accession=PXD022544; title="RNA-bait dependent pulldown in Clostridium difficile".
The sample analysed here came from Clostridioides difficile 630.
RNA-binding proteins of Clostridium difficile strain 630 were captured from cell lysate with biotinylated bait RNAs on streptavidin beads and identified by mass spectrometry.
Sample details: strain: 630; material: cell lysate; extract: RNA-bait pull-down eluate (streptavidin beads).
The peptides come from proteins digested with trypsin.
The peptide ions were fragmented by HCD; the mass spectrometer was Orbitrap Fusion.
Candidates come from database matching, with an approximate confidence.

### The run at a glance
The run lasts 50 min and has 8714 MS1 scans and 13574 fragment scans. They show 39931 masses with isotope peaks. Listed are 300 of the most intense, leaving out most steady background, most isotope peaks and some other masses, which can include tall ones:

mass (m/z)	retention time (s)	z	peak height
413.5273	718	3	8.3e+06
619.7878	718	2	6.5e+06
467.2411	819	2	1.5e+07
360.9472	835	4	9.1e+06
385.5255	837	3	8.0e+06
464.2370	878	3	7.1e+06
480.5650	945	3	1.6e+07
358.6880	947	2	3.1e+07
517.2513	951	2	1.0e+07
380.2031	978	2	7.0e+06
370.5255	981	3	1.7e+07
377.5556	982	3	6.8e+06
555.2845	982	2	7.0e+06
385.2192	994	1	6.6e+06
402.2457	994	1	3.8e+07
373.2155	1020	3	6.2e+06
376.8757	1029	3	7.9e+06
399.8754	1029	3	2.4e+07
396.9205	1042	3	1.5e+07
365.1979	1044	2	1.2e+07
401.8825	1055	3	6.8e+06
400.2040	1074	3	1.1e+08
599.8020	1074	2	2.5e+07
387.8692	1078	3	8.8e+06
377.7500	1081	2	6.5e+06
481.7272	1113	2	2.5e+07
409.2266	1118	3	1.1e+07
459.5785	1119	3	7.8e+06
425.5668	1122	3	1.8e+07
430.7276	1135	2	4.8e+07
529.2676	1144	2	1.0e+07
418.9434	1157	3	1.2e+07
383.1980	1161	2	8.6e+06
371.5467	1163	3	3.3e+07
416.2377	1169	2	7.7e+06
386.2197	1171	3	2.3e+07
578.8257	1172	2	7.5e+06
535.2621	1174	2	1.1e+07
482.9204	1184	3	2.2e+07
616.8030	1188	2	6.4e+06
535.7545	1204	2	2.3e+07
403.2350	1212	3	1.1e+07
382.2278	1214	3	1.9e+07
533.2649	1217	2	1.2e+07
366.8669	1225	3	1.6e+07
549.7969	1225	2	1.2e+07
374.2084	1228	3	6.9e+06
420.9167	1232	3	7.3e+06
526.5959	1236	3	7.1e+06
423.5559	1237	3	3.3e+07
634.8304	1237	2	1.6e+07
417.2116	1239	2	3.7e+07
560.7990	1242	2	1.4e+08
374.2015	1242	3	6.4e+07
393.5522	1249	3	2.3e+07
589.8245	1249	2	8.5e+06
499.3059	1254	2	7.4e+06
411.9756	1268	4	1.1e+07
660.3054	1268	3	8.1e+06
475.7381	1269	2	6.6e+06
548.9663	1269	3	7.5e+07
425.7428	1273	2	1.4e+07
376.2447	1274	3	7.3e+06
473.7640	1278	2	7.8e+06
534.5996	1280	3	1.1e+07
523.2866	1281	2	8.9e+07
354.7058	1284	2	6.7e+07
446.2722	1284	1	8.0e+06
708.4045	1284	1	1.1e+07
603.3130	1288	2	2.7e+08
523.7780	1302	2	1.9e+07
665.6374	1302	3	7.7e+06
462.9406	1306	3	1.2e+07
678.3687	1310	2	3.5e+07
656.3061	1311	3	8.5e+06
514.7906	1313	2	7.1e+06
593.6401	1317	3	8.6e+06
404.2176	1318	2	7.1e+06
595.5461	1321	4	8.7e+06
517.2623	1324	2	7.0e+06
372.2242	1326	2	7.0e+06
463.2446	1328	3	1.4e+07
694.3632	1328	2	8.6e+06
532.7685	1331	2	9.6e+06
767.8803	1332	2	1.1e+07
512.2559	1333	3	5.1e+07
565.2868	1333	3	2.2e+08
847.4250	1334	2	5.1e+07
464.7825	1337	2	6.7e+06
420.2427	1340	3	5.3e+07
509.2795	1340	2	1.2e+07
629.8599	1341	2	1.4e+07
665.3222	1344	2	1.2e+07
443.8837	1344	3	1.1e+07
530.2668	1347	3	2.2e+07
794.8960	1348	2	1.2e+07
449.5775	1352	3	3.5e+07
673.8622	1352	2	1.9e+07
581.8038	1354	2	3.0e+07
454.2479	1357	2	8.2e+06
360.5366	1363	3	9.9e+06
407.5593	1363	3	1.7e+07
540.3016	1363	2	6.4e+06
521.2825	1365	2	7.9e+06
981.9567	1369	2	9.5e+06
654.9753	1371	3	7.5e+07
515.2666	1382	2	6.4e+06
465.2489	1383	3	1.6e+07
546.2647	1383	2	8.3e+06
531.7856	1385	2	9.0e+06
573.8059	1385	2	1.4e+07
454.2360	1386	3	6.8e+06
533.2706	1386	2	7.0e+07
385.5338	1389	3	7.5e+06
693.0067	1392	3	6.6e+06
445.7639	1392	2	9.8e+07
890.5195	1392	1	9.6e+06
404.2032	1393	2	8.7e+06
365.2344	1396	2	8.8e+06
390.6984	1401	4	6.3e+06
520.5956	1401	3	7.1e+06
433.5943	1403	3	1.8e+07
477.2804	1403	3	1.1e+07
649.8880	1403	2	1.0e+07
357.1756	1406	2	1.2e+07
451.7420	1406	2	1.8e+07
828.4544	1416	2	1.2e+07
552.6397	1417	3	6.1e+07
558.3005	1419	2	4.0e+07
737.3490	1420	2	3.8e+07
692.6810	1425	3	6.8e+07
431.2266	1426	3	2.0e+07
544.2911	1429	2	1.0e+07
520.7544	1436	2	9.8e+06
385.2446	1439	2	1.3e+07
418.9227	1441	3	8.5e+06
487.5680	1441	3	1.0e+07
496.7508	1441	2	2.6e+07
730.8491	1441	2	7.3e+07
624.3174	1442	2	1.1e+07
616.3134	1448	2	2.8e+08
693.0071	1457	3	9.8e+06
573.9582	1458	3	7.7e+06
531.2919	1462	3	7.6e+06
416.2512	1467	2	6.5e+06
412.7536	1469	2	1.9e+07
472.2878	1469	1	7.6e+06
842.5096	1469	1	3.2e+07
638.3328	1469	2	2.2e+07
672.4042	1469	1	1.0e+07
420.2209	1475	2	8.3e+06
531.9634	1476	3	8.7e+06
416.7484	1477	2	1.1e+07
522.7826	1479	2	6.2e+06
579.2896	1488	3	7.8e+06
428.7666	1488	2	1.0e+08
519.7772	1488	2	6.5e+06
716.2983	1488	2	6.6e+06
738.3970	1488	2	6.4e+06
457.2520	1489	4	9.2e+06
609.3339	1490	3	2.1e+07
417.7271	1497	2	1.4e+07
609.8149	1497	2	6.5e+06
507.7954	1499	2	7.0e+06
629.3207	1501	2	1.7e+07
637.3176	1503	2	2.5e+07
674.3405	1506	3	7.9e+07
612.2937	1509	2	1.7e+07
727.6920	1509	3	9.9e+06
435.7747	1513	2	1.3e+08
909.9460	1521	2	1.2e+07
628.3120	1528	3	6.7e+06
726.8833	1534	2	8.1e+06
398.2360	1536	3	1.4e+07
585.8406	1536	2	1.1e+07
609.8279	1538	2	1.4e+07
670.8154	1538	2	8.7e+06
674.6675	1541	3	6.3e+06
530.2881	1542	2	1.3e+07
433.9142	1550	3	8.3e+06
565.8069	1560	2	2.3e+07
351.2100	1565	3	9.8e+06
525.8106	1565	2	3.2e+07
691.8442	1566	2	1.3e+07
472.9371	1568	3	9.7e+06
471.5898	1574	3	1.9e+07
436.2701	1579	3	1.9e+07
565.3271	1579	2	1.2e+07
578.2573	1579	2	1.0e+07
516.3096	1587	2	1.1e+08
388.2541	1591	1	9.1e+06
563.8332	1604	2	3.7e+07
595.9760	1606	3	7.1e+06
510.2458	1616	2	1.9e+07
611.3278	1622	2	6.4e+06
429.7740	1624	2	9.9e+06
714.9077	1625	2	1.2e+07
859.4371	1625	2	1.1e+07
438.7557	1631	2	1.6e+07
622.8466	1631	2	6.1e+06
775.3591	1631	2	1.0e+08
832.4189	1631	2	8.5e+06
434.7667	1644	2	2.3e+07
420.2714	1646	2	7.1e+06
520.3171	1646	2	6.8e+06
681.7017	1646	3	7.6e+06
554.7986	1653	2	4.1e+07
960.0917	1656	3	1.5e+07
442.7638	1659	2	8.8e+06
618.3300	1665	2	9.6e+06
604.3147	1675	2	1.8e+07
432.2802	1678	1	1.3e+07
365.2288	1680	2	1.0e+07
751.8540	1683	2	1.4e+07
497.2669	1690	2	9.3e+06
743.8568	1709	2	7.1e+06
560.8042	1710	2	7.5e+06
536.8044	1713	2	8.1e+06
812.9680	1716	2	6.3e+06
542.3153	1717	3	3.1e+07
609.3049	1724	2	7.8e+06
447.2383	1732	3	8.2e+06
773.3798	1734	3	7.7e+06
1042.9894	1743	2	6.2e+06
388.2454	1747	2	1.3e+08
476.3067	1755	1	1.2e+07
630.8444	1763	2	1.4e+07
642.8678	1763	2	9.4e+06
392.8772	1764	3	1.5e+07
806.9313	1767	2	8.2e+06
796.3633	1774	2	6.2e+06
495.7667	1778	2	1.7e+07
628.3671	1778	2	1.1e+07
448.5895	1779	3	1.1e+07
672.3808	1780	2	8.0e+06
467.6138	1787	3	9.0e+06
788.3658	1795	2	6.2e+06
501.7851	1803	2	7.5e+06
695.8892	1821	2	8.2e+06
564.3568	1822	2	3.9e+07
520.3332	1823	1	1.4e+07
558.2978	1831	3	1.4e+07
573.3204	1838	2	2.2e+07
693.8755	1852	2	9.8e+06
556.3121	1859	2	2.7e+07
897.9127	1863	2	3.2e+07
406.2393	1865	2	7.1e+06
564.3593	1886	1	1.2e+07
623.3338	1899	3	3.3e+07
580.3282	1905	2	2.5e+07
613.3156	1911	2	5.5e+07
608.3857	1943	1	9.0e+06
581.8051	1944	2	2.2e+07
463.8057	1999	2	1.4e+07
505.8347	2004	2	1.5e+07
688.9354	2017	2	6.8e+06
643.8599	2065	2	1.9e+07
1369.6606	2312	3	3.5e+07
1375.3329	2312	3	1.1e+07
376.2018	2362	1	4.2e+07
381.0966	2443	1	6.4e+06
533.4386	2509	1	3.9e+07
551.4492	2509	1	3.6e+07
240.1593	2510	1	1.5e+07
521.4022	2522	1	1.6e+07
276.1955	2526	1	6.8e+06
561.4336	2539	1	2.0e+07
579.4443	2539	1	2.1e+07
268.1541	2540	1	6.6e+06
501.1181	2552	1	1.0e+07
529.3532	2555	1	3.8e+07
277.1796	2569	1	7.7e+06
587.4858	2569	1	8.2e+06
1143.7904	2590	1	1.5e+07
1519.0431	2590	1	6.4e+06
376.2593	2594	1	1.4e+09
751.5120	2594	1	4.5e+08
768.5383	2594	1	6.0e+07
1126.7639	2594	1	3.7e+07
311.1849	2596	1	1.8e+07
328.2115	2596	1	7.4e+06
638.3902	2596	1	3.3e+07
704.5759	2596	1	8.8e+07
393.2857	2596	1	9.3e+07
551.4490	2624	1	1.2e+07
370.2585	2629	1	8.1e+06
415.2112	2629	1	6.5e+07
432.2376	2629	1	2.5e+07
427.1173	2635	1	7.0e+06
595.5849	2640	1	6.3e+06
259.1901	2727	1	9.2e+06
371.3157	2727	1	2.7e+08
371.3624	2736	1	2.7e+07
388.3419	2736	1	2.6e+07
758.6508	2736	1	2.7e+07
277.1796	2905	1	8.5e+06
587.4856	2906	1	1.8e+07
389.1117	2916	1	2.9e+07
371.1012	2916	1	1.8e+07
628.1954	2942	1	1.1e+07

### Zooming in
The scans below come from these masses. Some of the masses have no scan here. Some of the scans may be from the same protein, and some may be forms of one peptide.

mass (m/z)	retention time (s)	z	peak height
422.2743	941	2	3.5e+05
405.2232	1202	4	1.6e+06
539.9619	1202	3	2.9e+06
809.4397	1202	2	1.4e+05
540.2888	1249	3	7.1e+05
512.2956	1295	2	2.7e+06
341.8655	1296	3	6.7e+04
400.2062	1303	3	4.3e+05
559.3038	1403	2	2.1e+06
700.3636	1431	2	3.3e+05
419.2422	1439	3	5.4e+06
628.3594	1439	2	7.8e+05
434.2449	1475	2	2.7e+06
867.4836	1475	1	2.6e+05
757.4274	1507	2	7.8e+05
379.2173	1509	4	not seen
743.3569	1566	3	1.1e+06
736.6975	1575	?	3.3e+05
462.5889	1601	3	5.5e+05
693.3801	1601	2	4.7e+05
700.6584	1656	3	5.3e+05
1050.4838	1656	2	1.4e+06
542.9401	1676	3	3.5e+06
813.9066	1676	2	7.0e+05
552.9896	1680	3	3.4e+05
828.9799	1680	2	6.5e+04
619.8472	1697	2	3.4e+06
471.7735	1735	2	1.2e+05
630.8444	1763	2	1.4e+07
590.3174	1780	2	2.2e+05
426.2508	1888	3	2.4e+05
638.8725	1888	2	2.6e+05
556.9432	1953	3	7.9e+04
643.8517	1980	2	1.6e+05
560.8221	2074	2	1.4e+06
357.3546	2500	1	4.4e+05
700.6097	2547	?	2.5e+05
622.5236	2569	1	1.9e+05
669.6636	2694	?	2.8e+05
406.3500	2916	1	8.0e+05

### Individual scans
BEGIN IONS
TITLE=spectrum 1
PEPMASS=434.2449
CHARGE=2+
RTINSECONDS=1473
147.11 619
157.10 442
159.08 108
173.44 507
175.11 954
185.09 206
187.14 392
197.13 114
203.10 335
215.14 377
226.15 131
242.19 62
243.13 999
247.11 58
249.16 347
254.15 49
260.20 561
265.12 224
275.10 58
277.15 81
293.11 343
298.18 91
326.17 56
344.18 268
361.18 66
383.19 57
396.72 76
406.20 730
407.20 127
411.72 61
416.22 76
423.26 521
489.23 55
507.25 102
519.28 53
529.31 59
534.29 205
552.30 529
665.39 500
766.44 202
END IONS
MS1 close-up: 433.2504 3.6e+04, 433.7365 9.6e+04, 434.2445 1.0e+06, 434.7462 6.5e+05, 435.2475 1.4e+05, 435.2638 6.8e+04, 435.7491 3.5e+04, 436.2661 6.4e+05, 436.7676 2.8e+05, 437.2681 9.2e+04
What each peak is:
y1 +K: 147.11
y2 +I: 260.20
y3 +Y: 423.26
y4 +E: 552.30
y5 +L: 665.39
y6 +T: 766.44
b2 +TT: 203.10
y2-H2O: 242.19
y4-H2O: 534.29
b2-H2O: 185.09
b3-H2O: 298.18
a2: 175.11
int TL-CO: 187.14
int TL-H2O: 197.13
int TL: 215.14
int LE: 243.13
int YI-CO: 249.16
int EY-CO: 265.12
int EY-H2O: 275.10
int YI: 277.15
int EY: 293.11
int TLE-H2O: 326.17
int TLE: 344.18
int LEY: 406.20
int TLEY: 507.25
int LEYI: 519.28
Possible peptides:
- TTLEYIK | 0.99
Source protein: Transcriptional regulator, SorC family (cggR, Q181U1)

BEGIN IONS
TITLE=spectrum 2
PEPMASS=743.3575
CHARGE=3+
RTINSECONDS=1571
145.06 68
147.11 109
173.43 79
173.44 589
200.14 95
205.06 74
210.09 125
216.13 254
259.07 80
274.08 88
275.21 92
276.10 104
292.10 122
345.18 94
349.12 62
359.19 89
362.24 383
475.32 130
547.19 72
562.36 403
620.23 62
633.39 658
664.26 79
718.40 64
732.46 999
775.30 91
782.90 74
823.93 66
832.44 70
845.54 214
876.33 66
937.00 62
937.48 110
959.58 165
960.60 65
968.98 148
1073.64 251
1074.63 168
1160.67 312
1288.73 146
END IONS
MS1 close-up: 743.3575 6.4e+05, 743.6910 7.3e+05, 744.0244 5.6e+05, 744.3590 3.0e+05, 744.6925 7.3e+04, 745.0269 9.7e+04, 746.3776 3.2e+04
What each peak is:
y1 +K: 147.11
y2 +K: 275.21
y3 +S: 362.24
y4 +I: 475.32
y5 +S: 562.36
y6 +A: 633.39
y7 +V: 732.46
y8 +I: 845.54
y9 +N: 959.58
y10 +N: 1073.64
y11 +S: 1160.67
y12 +Q: 1288.73
y14++ +EM(+15.99): 782.90
y15++ +V: 832.44
y18++ +GTD: 968.98
b2 +GS: 145.06
b3 +M(+15.99): 292.10
b4 +G: 349.12
b7 +TDV: 664.26
y15-NH3++: 823.93
b3-H2O: 274.08
b6-H2O: 547.19
b8-H2O: 775.30
int M(+15.99)G: 205.06
int SK: 216.13
int M(+15.99)Q: 276.10
int ASIS: 359.19
Possible peptides:
- GSM(+15.99)GTDVEM(+15.99)QSNNIVASISKK | 0.99
Source protein: Transcriptional regulator, SorC family (cggR, Q181U1)

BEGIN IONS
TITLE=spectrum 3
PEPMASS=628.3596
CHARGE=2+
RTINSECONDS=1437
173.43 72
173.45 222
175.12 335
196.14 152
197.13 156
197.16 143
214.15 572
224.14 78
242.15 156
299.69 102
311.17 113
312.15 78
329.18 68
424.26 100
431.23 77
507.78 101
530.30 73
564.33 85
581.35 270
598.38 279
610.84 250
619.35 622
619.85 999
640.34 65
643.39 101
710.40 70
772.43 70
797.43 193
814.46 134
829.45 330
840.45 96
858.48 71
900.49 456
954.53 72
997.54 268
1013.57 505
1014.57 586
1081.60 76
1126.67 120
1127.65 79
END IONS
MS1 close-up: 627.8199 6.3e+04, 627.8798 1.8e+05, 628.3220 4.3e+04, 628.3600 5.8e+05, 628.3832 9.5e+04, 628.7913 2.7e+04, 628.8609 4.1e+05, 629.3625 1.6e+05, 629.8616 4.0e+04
What each peak is:
y1 +R: 175.12
y5: 598.38
y5++: 299.69
y7 +SE: 814.46
y9 +SL: 1014.57
y9++: 507.78
y10 +I: 1127.65
y10++: 564.33
b2 +QI: 242.15
b3 +S: 329.18
b10: 1081.60
y5-NH3: 581.35
y6-NH3: 710.40
y7-NH3: 797.43
y9-NH3: 997.54
b2-H2O: 224.14
b3-H2O: 311.17
b3-NH3: 312.15
a2: 214.15
p-H2O++: 619.35
p-NH3++: 619.85
Possible peptides:
- QISLSEPIGRR | 0.99
Source protein: Transcriptional regulator, SorC family (cggR, Q181U1)
Likely interfering peptide: KIIAGELVAGGAR (2+, m/z 627.88): y6 530.30, y7 643.39, y8 772.43, y9 829.45, y10 900.49, y11 1013.57

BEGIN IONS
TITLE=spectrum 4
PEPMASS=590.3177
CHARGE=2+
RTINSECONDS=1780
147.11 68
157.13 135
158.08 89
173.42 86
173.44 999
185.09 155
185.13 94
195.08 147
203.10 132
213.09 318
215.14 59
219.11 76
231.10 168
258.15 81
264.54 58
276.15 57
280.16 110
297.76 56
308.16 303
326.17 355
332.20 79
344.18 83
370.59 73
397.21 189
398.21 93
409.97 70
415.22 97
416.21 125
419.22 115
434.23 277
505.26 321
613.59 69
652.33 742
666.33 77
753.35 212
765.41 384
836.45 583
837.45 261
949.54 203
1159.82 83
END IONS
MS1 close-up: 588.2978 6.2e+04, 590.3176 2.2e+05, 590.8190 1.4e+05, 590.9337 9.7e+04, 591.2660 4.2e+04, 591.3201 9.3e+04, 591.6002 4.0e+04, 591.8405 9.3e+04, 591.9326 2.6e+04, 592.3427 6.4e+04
What each peak is:
y1 +K: 147.11
y2 +E: 276.15
y4 +GT: 434.23
y5 +A: 505.26
y6 +F: 652.33
y7 +I: 765.41
y8 +A: 836.45
y9 +I: 949.54
b2 +ET: 231.10
b3 +I: 344.18
b4 +A: 415.22
y2-H2O: 258.15
y4-H2O: 416.21
b2-H2O: 213.09
b3-H2O: 326.17
b4-H2O: 397.21
a2: 203.10
int IA-CO: 157.13
int IA: 185.13
int TI: 215.14
int FA: 219.11
int AIF: 332.20
Possible peptides:
- ETIAIFAGTEK | 0.99
Source protein: Transcriptional regulator, SorC family (cggR, Q181U1)

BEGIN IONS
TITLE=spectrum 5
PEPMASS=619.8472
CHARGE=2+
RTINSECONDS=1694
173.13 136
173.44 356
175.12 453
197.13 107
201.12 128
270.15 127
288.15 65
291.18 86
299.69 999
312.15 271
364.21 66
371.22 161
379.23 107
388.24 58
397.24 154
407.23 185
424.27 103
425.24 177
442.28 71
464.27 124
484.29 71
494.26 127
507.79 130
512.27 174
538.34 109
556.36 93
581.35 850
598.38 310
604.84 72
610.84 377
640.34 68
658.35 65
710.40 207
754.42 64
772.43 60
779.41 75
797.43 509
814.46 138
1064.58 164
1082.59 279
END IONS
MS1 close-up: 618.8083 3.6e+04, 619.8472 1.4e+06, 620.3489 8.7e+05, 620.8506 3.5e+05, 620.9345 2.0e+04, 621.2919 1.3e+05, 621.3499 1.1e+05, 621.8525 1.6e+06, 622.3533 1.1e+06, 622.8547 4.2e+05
Relative to scan 3, this peptide measures about 17.02 Da lighter. Shared peaks include scan 3's y1, y5, y5++, y7 and y9++. Shifted by that mass: that scan's b3 to 312.15, b10 to 1064.58.
What each peak is:
y1 +R: 175.12
y3 +GR: 388.24
y5 +PI: 598.38
y5++: 299.69
y6++ +E: 364.21
y7 +S: 814.46
y8++ +L: 464.27
y9++ +S: 507.79
b3 +(-17.03)-QIS: 312.15
b4 +L: 425.24
b5 +S: 512.27
b10: 1064.58
y3-NH3: 371.22
y4-NH3: 484.29
y5-NH3: 581.35
y5-NH3++: 291.18
y6-NH3: 710.40
y7-NH3: 797.43
b4-H2O: 407.23
b5-H2O: 494.26
a2: 197.13
a4: 397.24
p-H2O++: 610.84
int IS-CO: 173.13
int IS: 201.12
int SLS-H2O: 270.15
int SLS: 288.15
int PIGR: 424.27
Possible peptides:
- (-17.03)-QISLSEPIGRR | 0.99
Source protein: Transcriptional regulator, SorC family (cggR, Q181U1)

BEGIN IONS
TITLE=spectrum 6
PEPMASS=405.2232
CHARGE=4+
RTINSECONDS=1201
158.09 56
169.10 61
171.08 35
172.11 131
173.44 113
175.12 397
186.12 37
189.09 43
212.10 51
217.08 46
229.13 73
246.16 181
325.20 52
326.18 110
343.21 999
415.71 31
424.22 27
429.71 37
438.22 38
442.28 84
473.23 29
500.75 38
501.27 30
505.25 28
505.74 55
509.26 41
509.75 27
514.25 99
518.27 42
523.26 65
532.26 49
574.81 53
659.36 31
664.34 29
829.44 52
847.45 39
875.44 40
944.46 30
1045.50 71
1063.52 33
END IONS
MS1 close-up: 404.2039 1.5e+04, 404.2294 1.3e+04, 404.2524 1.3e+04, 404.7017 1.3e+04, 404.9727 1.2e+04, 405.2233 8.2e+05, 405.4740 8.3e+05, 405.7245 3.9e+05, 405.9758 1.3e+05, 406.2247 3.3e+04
What each peak is:
y1 +R: 175.12
y2 +A: 246.16
y3 +P: 343.21
y3++: 172.11
y4 +V: 442.28
b2 +TD: 217.08
b5 +KRY: 664.34
b7 +PN: 875.44
b7++: 438.22
b9 +ST: 1063.52
b9++: 532.26
y1-NH3: 158.09
y2-NH3: 229.13
y3-H2O: 325.20
y3-NH3: 326.18
b7-NH3++: 429.71
b8-H2O: 944.46
b9-H2O: 1045.50
b9-H2O++: 523.26
a2: 189.09
int PA: 169.10
int PN: 212.10
Possible peptides:
- TDKRYPNSTIVPAR | 0.99
Source protein: Transcriptional regulator, SorC family (cggR, Q181U1)

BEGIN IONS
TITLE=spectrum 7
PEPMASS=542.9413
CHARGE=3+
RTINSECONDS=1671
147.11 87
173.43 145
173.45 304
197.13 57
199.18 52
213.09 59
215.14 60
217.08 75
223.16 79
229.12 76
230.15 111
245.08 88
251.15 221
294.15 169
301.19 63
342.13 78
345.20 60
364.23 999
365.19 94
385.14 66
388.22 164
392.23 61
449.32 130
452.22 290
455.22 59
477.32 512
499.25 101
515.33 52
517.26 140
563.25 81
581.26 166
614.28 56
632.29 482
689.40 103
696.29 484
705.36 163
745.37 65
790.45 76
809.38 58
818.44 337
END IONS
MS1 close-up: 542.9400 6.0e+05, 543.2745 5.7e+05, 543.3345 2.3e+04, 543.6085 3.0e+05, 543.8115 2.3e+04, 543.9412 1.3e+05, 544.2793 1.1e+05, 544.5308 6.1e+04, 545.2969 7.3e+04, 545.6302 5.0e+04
What each peak is:
y1 +K: 147.11
y2 +M(+15.99): 294.15
y3 +A: 365.19
y4 +S: 452.22
y5 +E: 581.26
y6 +D: 696.29
y7 +L: 809.38
y11++: 632.29
b3 +LLH: 364.23
b4 +I: 477.32
b6 +PD: 689.40
b6++: 345.20
b7 +E: 818.44
y2-CH4SO: 230.15
y3-CH4SO: 301.19
y4-CH4SO: 388.22
y5-CH4SO: 517.26
y5-H2O: 563.25
y7-CH4SO: 745.37
a2: 199.18
a4: 449.32
a7: 790.45
int PD: 213.09
int ES: 217.08
int LH-CO: 223.16
int LD: 229.12
int DE: 245.08
int LH: 251.15
int PDE: 342.13
int IPDE: 455.22
Possible peptides:
- LLHIPDELDESAM(+15.99)K | 0.99
Source protein: Transcriptional regulator, SorC family (cggR, Q181U1)

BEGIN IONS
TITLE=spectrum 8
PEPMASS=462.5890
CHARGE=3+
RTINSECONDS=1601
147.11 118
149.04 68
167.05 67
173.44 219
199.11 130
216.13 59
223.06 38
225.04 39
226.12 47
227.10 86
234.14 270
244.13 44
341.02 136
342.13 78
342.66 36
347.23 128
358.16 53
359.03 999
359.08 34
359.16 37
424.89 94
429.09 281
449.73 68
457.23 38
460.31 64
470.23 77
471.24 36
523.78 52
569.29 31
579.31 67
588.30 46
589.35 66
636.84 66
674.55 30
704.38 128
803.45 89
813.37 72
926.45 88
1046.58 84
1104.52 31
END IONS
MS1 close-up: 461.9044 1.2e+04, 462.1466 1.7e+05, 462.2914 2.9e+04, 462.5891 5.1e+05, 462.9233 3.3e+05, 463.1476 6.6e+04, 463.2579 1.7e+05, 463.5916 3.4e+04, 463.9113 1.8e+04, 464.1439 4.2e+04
What each peak is:
y1 +K: 147.11
y2 +S: 234.14
y3 +L: 347.23
y4 +I: 460.31
y5 +E: 589.35
y6 +D: 704.38
y7 +V: 803.45
y9 +DK: 1046.58
y9++: 523.78
y11++ +PE: 636.84
y11+++: 424.89
b8: 926.45
y2-H2O: 216.13
y10-H2O++: 579.31
int PED: 342.13
int DEI: 358.16
int VDEI: 457.23
int PEDK: 470.23
Possible peptides:
- LPEDKVDEILSK | 0.99
Source protein: Transcriptional regulator, SorC family (cggR, Q181U1)

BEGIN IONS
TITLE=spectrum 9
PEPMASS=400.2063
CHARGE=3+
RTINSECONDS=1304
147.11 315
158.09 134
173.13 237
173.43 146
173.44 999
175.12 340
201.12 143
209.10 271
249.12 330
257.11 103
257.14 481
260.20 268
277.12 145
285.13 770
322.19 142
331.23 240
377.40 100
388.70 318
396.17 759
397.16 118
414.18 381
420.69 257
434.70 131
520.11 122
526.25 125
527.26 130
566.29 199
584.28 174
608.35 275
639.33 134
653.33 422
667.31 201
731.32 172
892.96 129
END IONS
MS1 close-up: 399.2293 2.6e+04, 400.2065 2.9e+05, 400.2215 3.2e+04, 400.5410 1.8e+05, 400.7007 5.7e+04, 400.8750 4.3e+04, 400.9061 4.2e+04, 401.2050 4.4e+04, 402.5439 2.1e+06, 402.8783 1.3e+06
What each peak is:
y1 +K: 147.11
y2 +L: 260.20
y3 +A: 331.23
b2 +HF: 285.13
b3 +E: 414.18
b4 +I: 527.26
b5 +G: 584.28
b6 +M(+15.99): 731.32
b7++ +H: 434.70
y6-CH4SO: 608.35
b3-H2O: 396.17
a2: 257.14
int HA: 209.10
int FE-CO: 249.12
int FE: 277.12
int HAL: 322.19
Possible peptides:
- HFEIGM(+15.99)HALK | 0.99
Source protein: Transcription antiterminator, PTS operon regulator, bglG2 (bglG2, Q184V4)

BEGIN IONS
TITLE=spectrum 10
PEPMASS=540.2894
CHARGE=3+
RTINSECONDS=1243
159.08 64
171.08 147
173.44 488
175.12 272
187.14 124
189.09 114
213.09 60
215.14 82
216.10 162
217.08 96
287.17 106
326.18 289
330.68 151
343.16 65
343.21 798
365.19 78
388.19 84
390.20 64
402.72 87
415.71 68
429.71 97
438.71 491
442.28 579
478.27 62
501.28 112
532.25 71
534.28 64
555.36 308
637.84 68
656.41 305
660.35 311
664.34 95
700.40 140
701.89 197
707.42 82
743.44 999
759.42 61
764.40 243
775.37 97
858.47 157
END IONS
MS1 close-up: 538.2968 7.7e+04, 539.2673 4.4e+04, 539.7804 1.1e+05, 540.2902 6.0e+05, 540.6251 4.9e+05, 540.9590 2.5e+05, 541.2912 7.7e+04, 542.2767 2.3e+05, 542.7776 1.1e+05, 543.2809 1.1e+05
Relative to scan 6, the neutral mass is about 0.98 Da heavier. Recurring here: that scan's b2, b5, y1, y3 and y4. Moved by the same mass, divided by the ion's charge: scan 6's b7++ to 438.71.
What each peak is:
y1 +R: 175.12
y3 +PA: 343.21
y4 +V: 442.28
y5 +I: 555.36
y6 +T: 656.41
y7 +S: 743.44
y8 +N(+0.98): 858.47
y11++ +RYP: 637.84
y12++ +K: 701.89
b2 +TD: 217.08
b4 +KR: 501.28
b5 +Y: 664.34
b7++ +PN(+0.98): 438.71
y3-NH3: 326.18
b7-H2O++: 429.71
a2: 189.09
int TI-CO: 187.14
int PN(+0.98): 213.09
int TI: 215.14
int RYPN(+0.98): 532.25
Possible peptides:
- TDKRYPN(+0.98)STIVPAR | 0.99
Source protein: Transcriptional regulator, SorC family (cggR, Q181U1)

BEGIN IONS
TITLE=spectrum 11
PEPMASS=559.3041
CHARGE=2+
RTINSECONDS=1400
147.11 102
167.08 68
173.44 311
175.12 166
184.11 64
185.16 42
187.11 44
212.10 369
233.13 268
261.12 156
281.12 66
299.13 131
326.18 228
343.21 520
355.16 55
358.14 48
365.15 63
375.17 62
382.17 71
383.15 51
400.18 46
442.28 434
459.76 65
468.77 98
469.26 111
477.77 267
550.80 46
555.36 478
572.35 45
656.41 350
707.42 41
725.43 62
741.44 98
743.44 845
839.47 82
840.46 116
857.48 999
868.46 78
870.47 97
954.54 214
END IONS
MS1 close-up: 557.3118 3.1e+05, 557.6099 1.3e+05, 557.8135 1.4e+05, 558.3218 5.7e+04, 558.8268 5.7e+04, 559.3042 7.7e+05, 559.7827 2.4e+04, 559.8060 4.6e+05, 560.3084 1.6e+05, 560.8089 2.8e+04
Relative to scan 6, the neutral mass is about 500.27 Da lighter. The peaks in common include that scan's y1, y3 and y4. Shifted by that mass: scan 6's b7 to 375.17 (b3 here).
What each peak is:
y1 +R: 175.12
y3 +PA: 343.21
y4 +V: 442.28
y5 +I: 555.36
y6 +T: 656.41
y7 +S: 743.44
y8 +N: 857.48
y9 +P: 954.54
y9++: 477.77
b2 +YP: 261.12
b3 +N: 375.17
y3-NH3: 326.18
y7-H2O: 725.43
y8-H2O: 839.47
y8-NH3: 840.46
y9-H2O++: 468.77
y9-NH3++: 469.26
b3-NH3: 358.14
a2: 233.13
p-NH3++: 550.80
int PN-CO: 184.11
int PN: 212.10
int PNS-H2O: 281.12
int PNS: 299.13
int PNST: 400.18
Possible peptides:
- YPNSTIVPAR | 0.99
Source protein: Transcriptional regulator, SorC family (cggR, Q181U1)

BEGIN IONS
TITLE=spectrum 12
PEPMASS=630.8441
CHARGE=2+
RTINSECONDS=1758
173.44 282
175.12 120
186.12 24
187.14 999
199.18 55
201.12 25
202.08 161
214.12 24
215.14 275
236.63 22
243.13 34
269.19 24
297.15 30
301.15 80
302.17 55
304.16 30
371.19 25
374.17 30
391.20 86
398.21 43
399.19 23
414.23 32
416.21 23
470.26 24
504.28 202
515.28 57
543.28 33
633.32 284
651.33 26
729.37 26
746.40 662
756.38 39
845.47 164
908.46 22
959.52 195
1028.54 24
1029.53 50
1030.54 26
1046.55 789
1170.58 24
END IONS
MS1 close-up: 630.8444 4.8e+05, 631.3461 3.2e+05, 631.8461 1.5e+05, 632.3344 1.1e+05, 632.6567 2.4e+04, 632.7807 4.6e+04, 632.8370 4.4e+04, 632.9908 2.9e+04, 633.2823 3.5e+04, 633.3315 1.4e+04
What each peak is:
y1 +R: 175.12
y2 +E: 304.16
y3 +S: 391.20
y4 +I: 504.28
y5 +E: 633.32
y6 +L: 746.40
y7 +V: 845.47
y8 +N: 959.52
y9 +S: 1046.55
b2 +TL: 215.14
b3 +S: 302.17
b4 +N: 416.21
b5 +V: 515.28
y3-NH3: 374.17
y6-NH3: 729.37
y7-H2O++: 414.23
y9-H2O: 1028.54
y9-NH3: 1029.53
b4-H2O: 398.21
b4-NH3: 399.19
a2: 187.14
int NV-CO: 186.12
int LS: 201.12
int SN: 202.08
int NV: 214.12
int LE: 243.13
int SNV: 301.15
Possible peptides:
- TLSNVLEISER | 0.99
Source protein: Transcriptional regulator, SorC family (cggR, Q181U1)

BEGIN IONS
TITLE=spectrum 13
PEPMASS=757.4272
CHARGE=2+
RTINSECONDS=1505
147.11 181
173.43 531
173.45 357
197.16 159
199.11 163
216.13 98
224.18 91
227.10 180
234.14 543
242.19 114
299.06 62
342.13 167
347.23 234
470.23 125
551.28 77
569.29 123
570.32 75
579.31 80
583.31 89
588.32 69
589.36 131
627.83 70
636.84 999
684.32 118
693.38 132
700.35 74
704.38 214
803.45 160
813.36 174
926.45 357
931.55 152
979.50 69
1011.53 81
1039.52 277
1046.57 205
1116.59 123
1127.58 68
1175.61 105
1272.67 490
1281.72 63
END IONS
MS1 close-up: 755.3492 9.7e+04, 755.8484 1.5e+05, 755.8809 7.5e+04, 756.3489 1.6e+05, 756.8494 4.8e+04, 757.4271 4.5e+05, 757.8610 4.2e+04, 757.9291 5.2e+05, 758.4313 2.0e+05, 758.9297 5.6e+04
Relative to scan 8, the neutral mass is about 128.09 Da heavier. Shared peaks include scan 8's y1, y2, y3, y5, y6, y7, y9 and y11++.
What each peak is:
y1 +K: 147.11
y2 +S: 234.14
y3 +L: 347.23
y5 +EI: 589.36
y6 +D: 704.38
y7 +V: 803.45
y8 +K: 931.55
y9 +D: 1046.57
y10 +E: 1175.61
y10++: 588.32
y11 +P: 1272.67
y11++: 636.84
y12++ +L: 693.38
b2 +KL: 242.19
b5 +PED: 583.31
y2-H2O: 216.13
y10-H2O++: 579.31
y11-H2O++: 627.83
b2-H2O: 224.18
int PE-CO: 199.11
int PE: 227.10
int PED: 342.13
int PEDK: 470.23
int PEDKV: 569.29
int PEDKVD: 684.32
Possible peptides:
- KLPEDKVDEILSK | 0.99
Source protein: Transcriptional regulator, SorC family (cggR, Q181U1)

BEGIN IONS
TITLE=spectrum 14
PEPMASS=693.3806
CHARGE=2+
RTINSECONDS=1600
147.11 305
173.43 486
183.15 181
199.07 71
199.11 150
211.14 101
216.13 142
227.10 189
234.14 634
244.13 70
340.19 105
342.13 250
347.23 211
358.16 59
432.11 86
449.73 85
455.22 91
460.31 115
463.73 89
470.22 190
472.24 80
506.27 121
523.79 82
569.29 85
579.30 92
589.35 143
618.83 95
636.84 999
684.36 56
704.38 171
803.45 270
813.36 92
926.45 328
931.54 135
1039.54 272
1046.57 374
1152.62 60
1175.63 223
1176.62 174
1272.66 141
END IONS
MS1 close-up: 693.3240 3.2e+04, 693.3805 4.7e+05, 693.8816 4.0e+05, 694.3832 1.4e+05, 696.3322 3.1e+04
Same neutral mass as scan 8, at another charge and at about the same time. Shared peaks include scan 8's y3, y4, y5, y6, y7, y9, y9++ and y11++.
What each peak is:
y1 +K: 147.11
y2 +S: 234.14
y3 +L: 347.23
y4 +I: 460.31
y5 +E: 589.35
y6 +D: 704.38
y7 +V: 803.45
y8 +K: 931.54
y9 +D: 1046.57
y9++: 523.79
y10 +E: 1175.63
y11 +P: 1272.66
y11++: 636.84
b2 +LP: 211.14
b3 +E: 340.19
b8: 926.45
b8++: 463.73
b9 +I: 1039.54
b10 +L: 1152.62
y2-H2O: 216.13
y10-H2O++: 579.30
a2: 183.15
int PE-CO: 199.11
int PE: 227.10
int DK: 244.13
int PED: 342.13
int DEI: 358.16
int PEDK: 470.22
int EDKV: 472.24
Possible peptides:
- LPEDKVDEILSK | 0.99
Source protein: Transcriptional regulator, SorC family (cggR, Q181U1)

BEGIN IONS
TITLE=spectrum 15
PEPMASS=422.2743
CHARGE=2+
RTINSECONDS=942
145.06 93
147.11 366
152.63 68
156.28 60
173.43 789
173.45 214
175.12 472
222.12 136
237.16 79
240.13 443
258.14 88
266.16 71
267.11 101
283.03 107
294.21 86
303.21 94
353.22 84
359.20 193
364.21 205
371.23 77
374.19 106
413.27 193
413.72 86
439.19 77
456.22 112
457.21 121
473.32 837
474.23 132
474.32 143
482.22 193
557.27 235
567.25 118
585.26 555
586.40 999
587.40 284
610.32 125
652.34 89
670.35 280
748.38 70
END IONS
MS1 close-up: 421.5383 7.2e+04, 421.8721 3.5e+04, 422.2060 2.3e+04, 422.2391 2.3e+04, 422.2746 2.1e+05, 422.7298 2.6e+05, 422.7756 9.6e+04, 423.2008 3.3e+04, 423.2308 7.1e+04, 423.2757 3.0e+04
What each peak is:
y1 +R: 175.12
y2 +K: 303.21
y4 +GI: 473.32
y4++: 237.16
y5 +L: 586.40
b2 +EK: 258.14
b3 +L: 371.23
b2-H2O: 240.13
b3-H2O: 353.22
p-H2O++: 413.27
Possible peptides:
- EKLGIKR | 0.30
- something unlisted | 0.70
Source protein: Transcriptional regulator, SorC family (cggR, Q181U1), if the peptide is right

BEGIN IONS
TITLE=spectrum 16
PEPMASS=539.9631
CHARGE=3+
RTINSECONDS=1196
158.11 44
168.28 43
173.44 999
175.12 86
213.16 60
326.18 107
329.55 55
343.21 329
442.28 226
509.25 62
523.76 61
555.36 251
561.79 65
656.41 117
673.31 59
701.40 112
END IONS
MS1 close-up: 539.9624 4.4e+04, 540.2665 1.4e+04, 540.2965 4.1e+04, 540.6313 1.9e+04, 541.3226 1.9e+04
Same neutral mass as scan 6, at another charge and at about the same time. Recurring here: that scan's y1, y3 and y4.
What each peak is:
y1 +R: 175.12
y3 +PA: 343.21
y4 +V: 442.28
y5 +I: 555.36
y6 +T: 656.41
y12++: 701.40
y3-NH3: 326.18
int IV: 213.16
Possible peptides:
- TDKRYPNSTIVPAR | 0.90
Source protein: Transcriptional regulator, SorC family (cggR, Q181U1)

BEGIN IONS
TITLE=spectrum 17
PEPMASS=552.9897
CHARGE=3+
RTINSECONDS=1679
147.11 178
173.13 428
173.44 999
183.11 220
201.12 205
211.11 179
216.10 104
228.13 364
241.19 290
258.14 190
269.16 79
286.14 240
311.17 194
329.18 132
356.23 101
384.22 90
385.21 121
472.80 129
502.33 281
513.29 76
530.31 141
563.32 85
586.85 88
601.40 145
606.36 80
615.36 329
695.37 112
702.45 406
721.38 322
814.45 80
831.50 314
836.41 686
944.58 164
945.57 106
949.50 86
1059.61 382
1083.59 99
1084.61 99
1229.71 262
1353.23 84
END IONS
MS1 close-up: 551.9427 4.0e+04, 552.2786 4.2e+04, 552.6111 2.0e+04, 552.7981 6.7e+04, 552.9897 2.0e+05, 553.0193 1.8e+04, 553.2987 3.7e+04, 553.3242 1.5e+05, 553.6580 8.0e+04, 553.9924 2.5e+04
What each peak is:
y1 +K: 147.11
y4 +KQV: 502.33
y5 +V: 601.40
y6 +T: 702.45
y7 +E: 831.50
y8 +L: 944.58
y8++: 472.80
y9 +D: 1059.61
y9++: 530.31
y10++ +I: 586.85
y11 +G: 1229.71
y11++: 615.36
b2 +LN: 228.13
b3 +T: 329.18
y3-H2O: 356.23
y11-H2O++: 606.36
b2-NH3: 211.11
b3-H2O: 311.17
b7-H2O: 695.37
int TV-CO: 173.13
int TV-H2O: 183.11
int TV: 201.12
int NT: 216.10
int TVG: 258.14
int GID: 286.14
int VGID: 385.21
Possible peptides:
- LNTVGIDLETVKQVK | 0.99
Source protein: Transcriptional regulator, SorC family (cggR, Q181U1)

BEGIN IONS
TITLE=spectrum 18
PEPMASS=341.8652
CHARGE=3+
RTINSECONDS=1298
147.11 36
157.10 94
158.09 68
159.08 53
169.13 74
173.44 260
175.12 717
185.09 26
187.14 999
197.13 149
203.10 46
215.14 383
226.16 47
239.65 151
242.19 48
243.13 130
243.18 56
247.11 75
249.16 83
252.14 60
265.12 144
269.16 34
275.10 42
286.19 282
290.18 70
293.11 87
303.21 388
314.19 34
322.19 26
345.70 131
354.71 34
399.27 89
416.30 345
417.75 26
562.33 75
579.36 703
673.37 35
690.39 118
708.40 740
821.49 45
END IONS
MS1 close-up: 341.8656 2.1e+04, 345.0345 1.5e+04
Compared with scan 1, the neutral mass is about 156.10 Da heavier. The peaks in common include scan 1's b2. Moved by the same mass: scan 1's y1 to 303.21 (y2 here), y2 to 416.30 (y3 here), y3 to 579.36 (y4 here), y4 to 708.40 (y5 here), y5 to 821.49 (y6 here).
What each peak is:
y1 +R: 175.12
y2 +K: 303.21
y3 +I: 416.30
y4 +Y: 579.36
y4++: 290.18
y5 +E: 708.40
y5++: 354.71
y6 +L: 821.49
b2 +TT: 203.10
y1-NH3: 158.09
y2-NH3: 286.19
y3-NH3: 399.27
y4-NH3: 562.33
y5-H2O: 690.39
y5-H2O++: 345.70
b2-H2O: 185.09
int TL-CO: 187.14
int TL-H2O: 197.13
int TL: 215.14
int IK: 242.19
int LE: 243.13
int EY-CO: 265.12
int EY-H2O: 275.10
int EY: 293.11
Possible peptides:
- TTLEYIKR | 0.99
Source protein: Transcriptional regulator, SorC family (cggR, Q181U1)

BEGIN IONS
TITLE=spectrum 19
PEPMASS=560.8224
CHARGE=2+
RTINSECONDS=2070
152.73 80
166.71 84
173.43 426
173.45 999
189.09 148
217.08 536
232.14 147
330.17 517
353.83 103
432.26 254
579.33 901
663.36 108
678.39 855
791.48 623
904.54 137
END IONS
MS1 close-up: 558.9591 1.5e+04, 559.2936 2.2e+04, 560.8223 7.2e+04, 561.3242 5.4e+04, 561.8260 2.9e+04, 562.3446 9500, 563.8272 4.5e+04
What each peak is:
y2 +GR: 232.14
y4 +SI: 432.26
y5 +F: 579.33
y6 +V: 678.39
y7 +L: 791.48
y8 +I: 904.54
b2 +TD: 217.08
b3 +I: 330.17
a2: 189.09
Possible peptides:
- TDILVFSIGR | 0.99
Source protein: Transcriptional regulator, SorC family (cggR, Q181U1)

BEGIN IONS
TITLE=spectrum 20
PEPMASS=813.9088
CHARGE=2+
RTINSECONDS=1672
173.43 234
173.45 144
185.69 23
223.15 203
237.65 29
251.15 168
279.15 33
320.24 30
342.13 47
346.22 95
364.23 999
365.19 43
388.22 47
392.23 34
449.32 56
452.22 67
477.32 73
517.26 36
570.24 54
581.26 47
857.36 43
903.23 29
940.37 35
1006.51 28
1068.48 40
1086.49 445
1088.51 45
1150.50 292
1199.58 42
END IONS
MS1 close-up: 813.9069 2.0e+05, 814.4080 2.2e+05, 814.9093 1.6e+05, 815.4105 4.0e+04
The same neutral mass as scan 7, at another charge and at about the same time. Shared peaks include that scan's b3, b4, y3, y4 and y5.
What each peak is:
y3 +AM(+15.99)K: 365.19
y4 +S: 452.22
y5 +E: 581.26
y10: 1150.50
b3 +LLH: 364.23
b4 +I: 477.32
y4-CH4SO: 388.22
y10-CH4SO: 1086.49
b3-H2O: 346.22
a4: 449.32
int LH-CO: 223.15
int LH: 251.15
int PDE: 342.13
int PDELD: 570.24
Possible peptides:
- LLHIPDELDESAM(+15.99)K | 0.90
Source protein: Transcriptional regulator, SorC family (cggR, Q181U1)

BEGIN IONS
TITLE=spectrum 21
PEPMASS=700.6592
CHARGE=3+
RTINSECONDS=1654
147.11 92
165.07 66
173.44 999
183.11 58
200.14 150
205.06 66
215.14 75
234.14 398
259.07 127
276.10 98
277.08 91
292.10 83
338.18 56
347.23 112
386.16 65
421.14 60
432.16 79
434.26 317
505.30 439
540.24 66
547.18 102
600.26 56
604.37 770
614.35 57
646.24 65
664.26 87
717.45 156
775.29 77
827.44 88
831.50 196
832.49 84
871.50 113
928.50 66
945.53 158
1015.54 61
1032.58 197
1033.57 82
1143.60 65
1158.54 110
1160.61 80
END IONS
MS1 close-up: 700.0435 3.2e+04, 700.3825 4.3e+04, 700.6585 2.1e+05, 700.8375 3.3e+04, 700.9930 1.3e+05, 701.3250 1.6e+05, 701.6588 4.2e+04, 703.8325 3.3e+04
Compared with scan 2, the neutral mass is about 128.09 Da lighter. Recurring here: that scan's b3, b7 and y1. Moved by the same mass: scan 2's y3 to 234.14 (y2 here), y4 to 347.23 (y3 here), y5 to 434.26 (y4 here), y6 to 505.30 (y5 here), y7 to 604.37 (y6 here).
What each peak is:
y1 +K: 147.11
y2 +S: 234.14
y3 +I: 347.23
y4 +S: 434.26
y5 +A: 505.30
y6 +V: 604.37
y7 +I: 717.45
y8 +N: 831.50
y9 +N: 945.53
y10 +S: 1032.58
y11 +Q: 1160.61
b3 +GSM(+15.99): 292.10
b7: 664.26
y9-NH3: 928.50
y10-NH3: 1015.54
y11-NH3: 1143.60
b5-CH4SO: 386.16
b5-H2O: 432.16
b6-H2O: 547.18
b7-H2O: 646.24
b8-H2O: 775.29
int M(+15.99)G: 205.06
int EM(+15.99)-H2O: 259.07
int M(+15.99)Q: 276.10
int EM(+15.99): 277.08
Possible peptides:
- GSM(+15.99)GTDVEM(+15.99)QSNNIVASISK | 0.99
Source protein: Transcriptional regulator, SorC family (cggR, Q181U1)

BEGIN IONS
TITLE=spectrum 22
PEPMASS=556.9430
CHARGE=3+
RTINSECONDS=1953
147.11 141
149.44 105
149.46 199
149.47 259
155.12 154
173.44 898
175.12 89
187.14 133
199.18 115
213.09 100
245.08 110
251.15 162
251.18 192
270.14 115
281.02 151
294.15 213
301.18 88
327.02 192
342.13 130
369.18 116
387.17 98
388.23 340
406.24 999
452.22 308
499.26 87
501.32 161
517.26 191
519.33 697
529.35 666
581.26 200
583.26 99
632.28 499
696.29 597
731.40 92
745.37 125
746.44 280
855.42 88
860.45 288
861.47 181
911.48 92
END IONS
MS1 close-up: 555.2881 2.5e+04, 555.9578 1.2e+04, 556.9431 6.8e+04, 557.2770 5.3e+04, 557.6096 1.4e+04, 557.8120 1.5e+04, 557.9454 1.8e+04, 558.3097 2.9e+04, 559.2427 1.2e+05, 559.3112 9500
Against scan 20, the neutral mass is about 42.00 Da heavier. Shared peaks include that scan's y4 and y5. Shifted by that mass: scan 20's b3 to 406.24, b4 to 519.33.
What each peak is:
y1 +K: 147.11
y2 +M(+15.99): 294.15
y4 +SA: 452.22
y5 +E: 581.26
y6 +D: 696.29
b3 +(+42.01)-LLH: 406.24
b4 +I: 519.33
b7 +PDE: 860.45
y5-CH4SO: 517.26
y6-CH4SO: 632.28
y7-CH4SO: 745.37
b2-H2O: 251.18
b4-H2O: 501.32
int PD: 213.09
int DE: 245.08
int LH: 251.15
int PDE: 342.13
Possible peptides:
- (+42.01)-LLHIPDELDESAM(+15.99)K | 0.85
- something unlisted | 0.15
Source protein: Transcriptional regulator, SorC family (cggR, Q181U1)

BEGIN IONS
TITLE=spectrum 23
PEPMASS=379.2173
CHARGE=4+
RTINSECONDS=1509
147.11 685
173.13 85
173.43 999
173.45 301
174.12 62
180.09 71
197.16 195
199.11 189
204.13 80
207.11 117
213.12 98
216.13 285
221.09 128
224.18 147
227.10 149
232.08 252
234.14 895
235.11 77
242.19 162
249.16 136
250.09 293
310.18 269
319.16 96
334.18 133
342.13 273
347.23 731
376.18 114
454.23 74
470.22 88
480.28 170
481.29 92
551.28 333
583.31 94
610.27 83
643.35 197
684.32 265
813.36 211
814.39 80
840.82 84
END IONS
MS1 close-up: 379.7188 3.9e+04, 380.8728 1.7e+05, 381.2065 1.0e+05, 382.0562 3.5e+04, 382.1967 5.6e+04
The same neutral mass as scan 13, in a different charge state and at about the same time. Recurring here: that scan's b2, b5, y1, y2 and y3.
What each peak is:
y1 +K: 147.11
y2 +S: 234.14
y3 +L: 347.23
y3++: 174.12
b2 +KL: 242.19
b5 +PED: 583.31
y2-H2O: 216.13
b2-H2O: 224.18
int PED: 342.13
int PEDK: 470.22
int PEDKVD: 684.32
Possible peptides:
- KLPEDKVDEILSK | 0.90
Source protein: Transcriptional regulator, SorC family (cggR, Q181U1)

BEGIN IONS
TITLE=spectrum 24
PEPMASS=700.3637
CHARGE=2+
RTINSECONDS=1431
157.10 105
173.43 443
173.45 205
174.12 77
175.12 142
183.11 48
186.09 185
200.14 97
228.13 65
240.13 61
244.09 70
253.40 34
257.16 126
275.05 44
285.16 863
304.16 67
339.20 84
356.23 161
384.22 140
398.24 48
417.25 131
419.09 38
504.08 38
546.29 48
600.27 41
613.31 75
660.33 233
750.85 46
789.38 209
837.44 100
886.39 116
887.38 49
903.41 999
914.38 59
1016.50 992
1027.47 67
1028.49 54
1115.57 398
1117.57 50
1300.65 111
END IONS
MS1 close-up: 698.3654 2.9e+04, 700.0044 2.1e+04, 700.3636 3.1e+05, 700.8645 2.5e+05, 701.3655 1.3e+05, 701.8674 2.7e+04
What each peak is:
y1 +R: 175.12
y2 +E: 304.16
y3 +I: 417.25
y4 +E: 546.29
y5 +N: 660.33
y6 +E: 789.38
y7 +N: 903.41
y8 +I: 1016.50
y9 +V: 1115.57
y11 +GQ: 1300.65
b2 +VG: 157.10
b3 +Q: 285.16
b4 +V: 384.22
y7-NH3: 886.39
y10-H2O++: 613.31
a3: 257.16
a4: 356.23
int GQ: 186.09
int QV-CO: 200.14
int QV: 228.13
int NE: 244.09
int GQVI: 398.24
Possible peptides:
- VGQVINENEIER | 0.99
Source protein: Transcription antiterminator, PTS operon regulator, bglG2 (bglG2, Q184V4)

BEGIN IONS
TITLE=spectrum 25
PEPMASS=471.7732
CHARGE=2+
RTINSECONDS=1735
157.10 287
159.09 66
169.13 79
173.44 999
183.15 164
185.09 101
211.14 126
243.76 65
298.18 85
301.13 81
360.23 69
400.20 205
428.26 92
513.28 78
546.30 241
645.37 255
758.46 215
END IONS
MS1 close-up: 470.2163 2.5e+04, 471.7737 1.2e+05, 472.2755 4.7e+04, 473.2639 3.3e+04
What each peak is:
y3 +NVK: 360.23
y4 +W: 546.30
y5 +V: 645.37
y6 +L: 758.46
y7++ +P: 428.26
b2 +SP: 185.09
b3 +L: 298.18
a2: 157.10
int PL-CO: 183.15
int PL: 211.14
int WN: 301.13
int VWN: 400.20
int LVWN: 513.28
Imm-W: 159.09
Possible peptides:
- SPLVWNVK | 0.99
Source protein: Transcription antiterminator, PTS operon regulator, bglG2 (bglG2, Q184V4)

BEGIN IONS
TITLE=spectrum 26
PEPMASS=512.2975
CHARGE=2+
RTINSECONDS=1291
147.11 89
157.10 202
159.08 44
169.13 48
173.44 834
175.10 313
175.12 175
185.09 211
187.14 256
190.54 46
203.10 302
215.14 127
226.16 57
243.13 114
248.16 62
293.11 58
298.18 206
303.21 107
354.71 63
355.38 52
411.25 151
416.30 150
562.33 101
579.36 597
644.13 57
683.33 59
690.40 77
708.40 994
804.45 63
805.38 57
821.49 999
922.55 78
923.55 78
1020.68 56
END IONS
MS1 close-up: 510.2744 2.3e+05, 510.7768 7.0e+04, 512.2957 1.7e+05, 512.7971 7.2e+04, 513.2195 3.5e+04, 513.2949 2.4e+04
Same neutral mass as scan 18, at another charge and at about the same time. The peaks in common include scan 18's b2, y1, y2, y3, y4, y5, y5++ and y6.
What each peak is:
y1 +R: 175.12
y2 +K: 303.21
y3 +I: 416.30
y4 +Y: 579.36
y5 +E: 708.40
y5++: 354.71
y6 +L: 821.49
y6++: 411.25
b2 +TT: 203.10
y4-NH3: 562.33
y5-H2O: 690.40
y6-NH3: 804.45
b2-H2O: 185.09
b3-H2O: 298.18
int TL-CO: 187.14
int TL: 215.14
int LE: 243.13
int EY: 293.11
Possible peptides:
- TTLEYIKR | 0.99
Source protein: Transcriptional regulator, SorC family (cggR, Q181U1)

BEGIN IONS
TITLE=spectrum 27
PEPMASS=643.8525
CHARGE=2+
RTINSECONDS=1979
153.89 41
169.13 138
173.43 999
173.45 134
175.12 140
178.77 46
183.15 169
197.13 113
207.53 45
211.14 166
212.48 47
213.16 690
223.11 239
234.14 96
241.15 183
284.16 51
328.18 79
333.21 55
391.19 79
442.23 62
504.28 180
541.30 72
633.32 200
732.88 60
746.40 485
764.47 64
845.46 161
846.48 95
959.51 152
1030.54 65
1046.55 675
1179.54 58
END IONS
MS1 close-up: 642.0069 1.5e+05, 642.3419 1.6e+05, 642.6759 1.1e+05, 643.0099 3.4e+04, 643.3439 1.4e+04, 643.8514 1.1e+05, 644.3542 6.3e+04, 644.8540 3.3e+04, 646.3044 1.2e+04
Compared with scan 12, the neutral mass is about 26.02 Da heavier. The peaks in common include scan 12's y1, y3, y4, y5, y6, y7, y8 and y9. Moved by the same mass: that scan's b2 to 241.15, b3 to 328.18, b4 to 442.23, b5 to 541.30.
What each peak is:
y1 +R: 175.12
y3 +SE: 391.19
y4 +I: 504.28
y5 +E: 633.32
y6 +L: 746.40
y7 +V: 845.46
y8 +N: 959.51
y9 +S: 1046.55
b2 +(+26.02)-TL: 241.15
b3 +S: 328.18
b4 +N: 442.23
b5 +V: 541.30
a2: 213.16
Possible peptides:
- (+26.02)-TLSNVLEISER | 0.80
- something unlisted | 0.20
Source protein: Transcriptional regulator, SorC family (cggR, Q181U1), if the peptide is right

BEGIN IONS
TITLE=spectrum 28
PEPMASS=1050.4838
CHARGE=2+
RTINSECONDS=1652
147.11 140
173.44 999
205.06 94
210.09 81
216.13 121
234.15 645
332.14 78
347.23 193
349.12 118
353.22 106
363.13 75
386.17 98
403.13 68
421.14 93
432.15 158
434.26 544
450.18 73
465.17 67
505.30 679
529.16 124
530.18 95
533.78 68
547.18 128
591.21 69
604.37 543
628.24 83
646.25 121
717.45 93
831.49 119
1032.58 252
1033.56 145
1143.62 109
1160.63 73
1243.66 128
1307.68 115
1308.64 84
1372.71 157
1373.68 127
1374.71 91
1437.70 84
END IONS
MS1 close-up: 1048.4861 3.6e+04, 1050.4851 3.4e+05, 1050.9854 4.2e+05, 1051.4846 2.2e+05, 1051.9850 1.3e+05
Same neutral mass as scan 21, at another charge and at about the same time. Recurring here: scan 21's y3, y4, y5, y6, y7, y8, y10 and y11.
What each peak is:
y1 +K: 147.11
y2 +S: 234.15
y3 +I: 347.23
y4 +S: 434.26
y5 +A: 505.30
y6 +V: 604.37
y7 +I: 717.45
y8 +N: 831.49
y10 +SN: 1032.58
y11 +Q: 1160.63
y12 +M(+15.99): 1307.68
b4: 349.12
y2-H2O: 216.13
y11-NH3: 1143.62
y12-CH4SO: 1243.66
y13-CH4SO: 1372.71
b5-CH4SO: 386.17
b5-H2O: 432.15
b6-H2O: 547.18
b7-H2O: 646.25
int M(+15.99)G: 205.06
int M(+15.99)GTD: 421.14
Possible peptides:
- GSM(+15.99)GTDVEM(+15.99)QSNNIVASISK | 0.99
Source protein: Transcriptional regulator, SorC family (cggR, Q181U1)

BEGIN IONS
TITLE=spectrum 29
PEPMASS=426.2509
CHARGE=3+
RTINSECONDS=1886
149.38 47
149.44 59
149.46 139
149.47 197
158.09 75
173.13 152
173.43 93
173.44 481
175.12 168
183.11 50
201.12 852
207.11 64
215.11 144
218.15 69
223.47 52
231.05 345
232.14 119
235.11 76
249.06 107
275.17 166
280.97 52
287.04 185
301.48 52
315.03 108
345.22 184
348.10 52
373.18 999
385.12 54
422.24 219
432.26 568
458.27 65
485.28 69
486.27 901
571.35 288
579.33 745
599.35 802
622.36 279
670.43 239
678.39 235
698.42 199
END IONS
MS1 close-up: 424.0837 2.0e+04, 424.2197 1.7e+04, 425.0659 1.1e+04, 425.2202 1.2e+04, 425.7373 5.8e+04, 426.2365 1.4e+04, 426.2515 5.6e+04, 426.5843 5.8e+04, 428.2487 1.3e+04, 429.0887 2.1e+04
Against scan 19, this peptide measures about 156.10 Da heavier. Shared peaks include scan 19's y2, y4, y5 and y6. Moved by the same mass: scan 19's b2 to 373.18 (b3 here), b3 to 486.27 (b4 here).
What each peak is:
y1 +R: 175.12
y2 +G: 232.14
y3 +I: 345.22
y4 +S: 432.26
y5 +F: 579.33
y6 +V: 678.39
b3 +RTD: 373.18
b4 +I: 486.27
b5 +L: 599.35
b6 +V: 698.42
y1-NH3: 158.09
y2-NH3: 215.11
a5: 571.35
a6: 670.43
int SI-CO: 173.13
int SI-H2O: 183.11
int SI: 201.12
int FS-CO: 207.11
int FS: 235.11
Possible peptides:
- RTDILVFSIGR | 0.99
Source protein: Transcriptional regulator, SorC family (cggR, Q181U1)

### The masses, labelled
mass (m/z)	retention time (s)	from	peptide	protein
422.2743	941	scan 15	EKLGIKR (only a guess)	cggR, if the peptide is right
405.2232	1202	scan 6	TDKRYPNSTIVPAR	cggR
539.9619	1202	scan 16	TDKRYPNSTIVPAR	cggR
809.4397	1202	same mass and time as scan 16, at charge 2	TDKRYPNSTIVPAR	cggR
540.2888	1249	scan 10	TDKRYPN(+0.98)STIVPAR	cggR
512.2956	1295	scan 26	TTLEYIKR	cggR
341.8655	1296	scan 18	TTLEYIKR	cggR
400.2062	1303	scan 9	HFEIGM(+15.99)HALK	bglG2
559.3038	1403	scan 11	YPNSTIVPAR	cggR
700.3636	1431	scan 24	VGQVINENEIER	bglG2
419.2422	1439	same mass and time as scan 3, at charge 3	QISLSEPIGRR	cggR
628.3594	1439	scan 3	QISLSEPIGRR	cggR
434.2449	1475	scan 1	TTLEYIK	cggR
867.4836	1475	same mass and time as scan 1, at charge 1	TTLEYIK	cggR
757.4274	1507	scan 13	KLPEDKVDEILSK	cggR
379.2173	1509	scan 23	KLPEDKVDEILSK	cggR
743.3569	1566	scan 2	GSM(+15.99)GTDVEM(+15.99)QSNNIVASISKK	cggR
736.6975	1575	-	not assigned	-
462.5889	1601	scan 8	LPEDKVDEILSK	cggR
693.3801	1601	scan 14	LPEDKVDEILSK	cggR
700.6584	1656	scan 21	GSM(+15.99)GTDVEM(+15.99)QSNNIVASISK	cggR
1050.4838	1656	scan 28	GSM(+15.99)GTDVEM(+15.99)QSNNIVASISK	cggR
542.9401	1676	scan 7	LLHIPDELDESAM(+15.99)K	cggR
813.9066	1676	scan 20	LLHIPDELDESAM(+15.99)K	cggR
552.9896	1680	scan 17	LNTVGIDLETVKQVK	cggR
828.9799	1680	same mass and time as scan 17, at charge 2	LNTVGIDLETVKQVK	cggR
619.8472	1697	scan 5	(-17.03)-QISLSEPIGRR	cggR
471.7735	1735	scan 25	SPLVWNVK	bglG2
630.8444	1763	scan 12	TLSNVLEISER	cggR
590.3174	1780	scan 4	ETIAIFAGTEK	cggR
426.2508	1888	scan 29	RTDILVFSIGR	cggR
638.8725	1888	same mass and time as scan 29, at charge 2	RTDILVFSIGR	cggR
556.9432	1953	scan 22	(+42.01)-LLHIPDELDESAM(+15.99)K	cggR
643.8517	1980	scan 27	(+26.02)-TLSNVLEISER (uncertain)	cggR, if the peptide is right
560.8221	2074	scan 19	TDILVFSIGR	cggR
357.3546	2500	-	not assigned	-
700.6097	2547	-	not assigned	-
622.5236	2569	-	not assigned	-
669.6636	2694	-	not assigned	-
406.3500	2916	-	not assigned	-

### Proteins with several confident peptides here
- Scans 1, 2, 3, 4, 5, 6, 7, 8, 10, 11, 12, 13, 14, 16, 17, 18, 19, 20, 21, 22, 23, 26, 28 and 29: 15 peptides of Transcriptional regulator, SorC family (cggR, Q181U1). These scans cover residues 28-49, 162-196, 203-216, 226-243, 252-264 and 285-310 of its 340 residues. Scans 15 and 27 may belong here too.
- Scans 9, 24 and 25: 3 peptides of Transcription antiterminator, PTS operon regulator, bglG2 (bglG2, Q184V4). These scans cover residues 34-45, 115-122 and 128-137 of its 286 residues.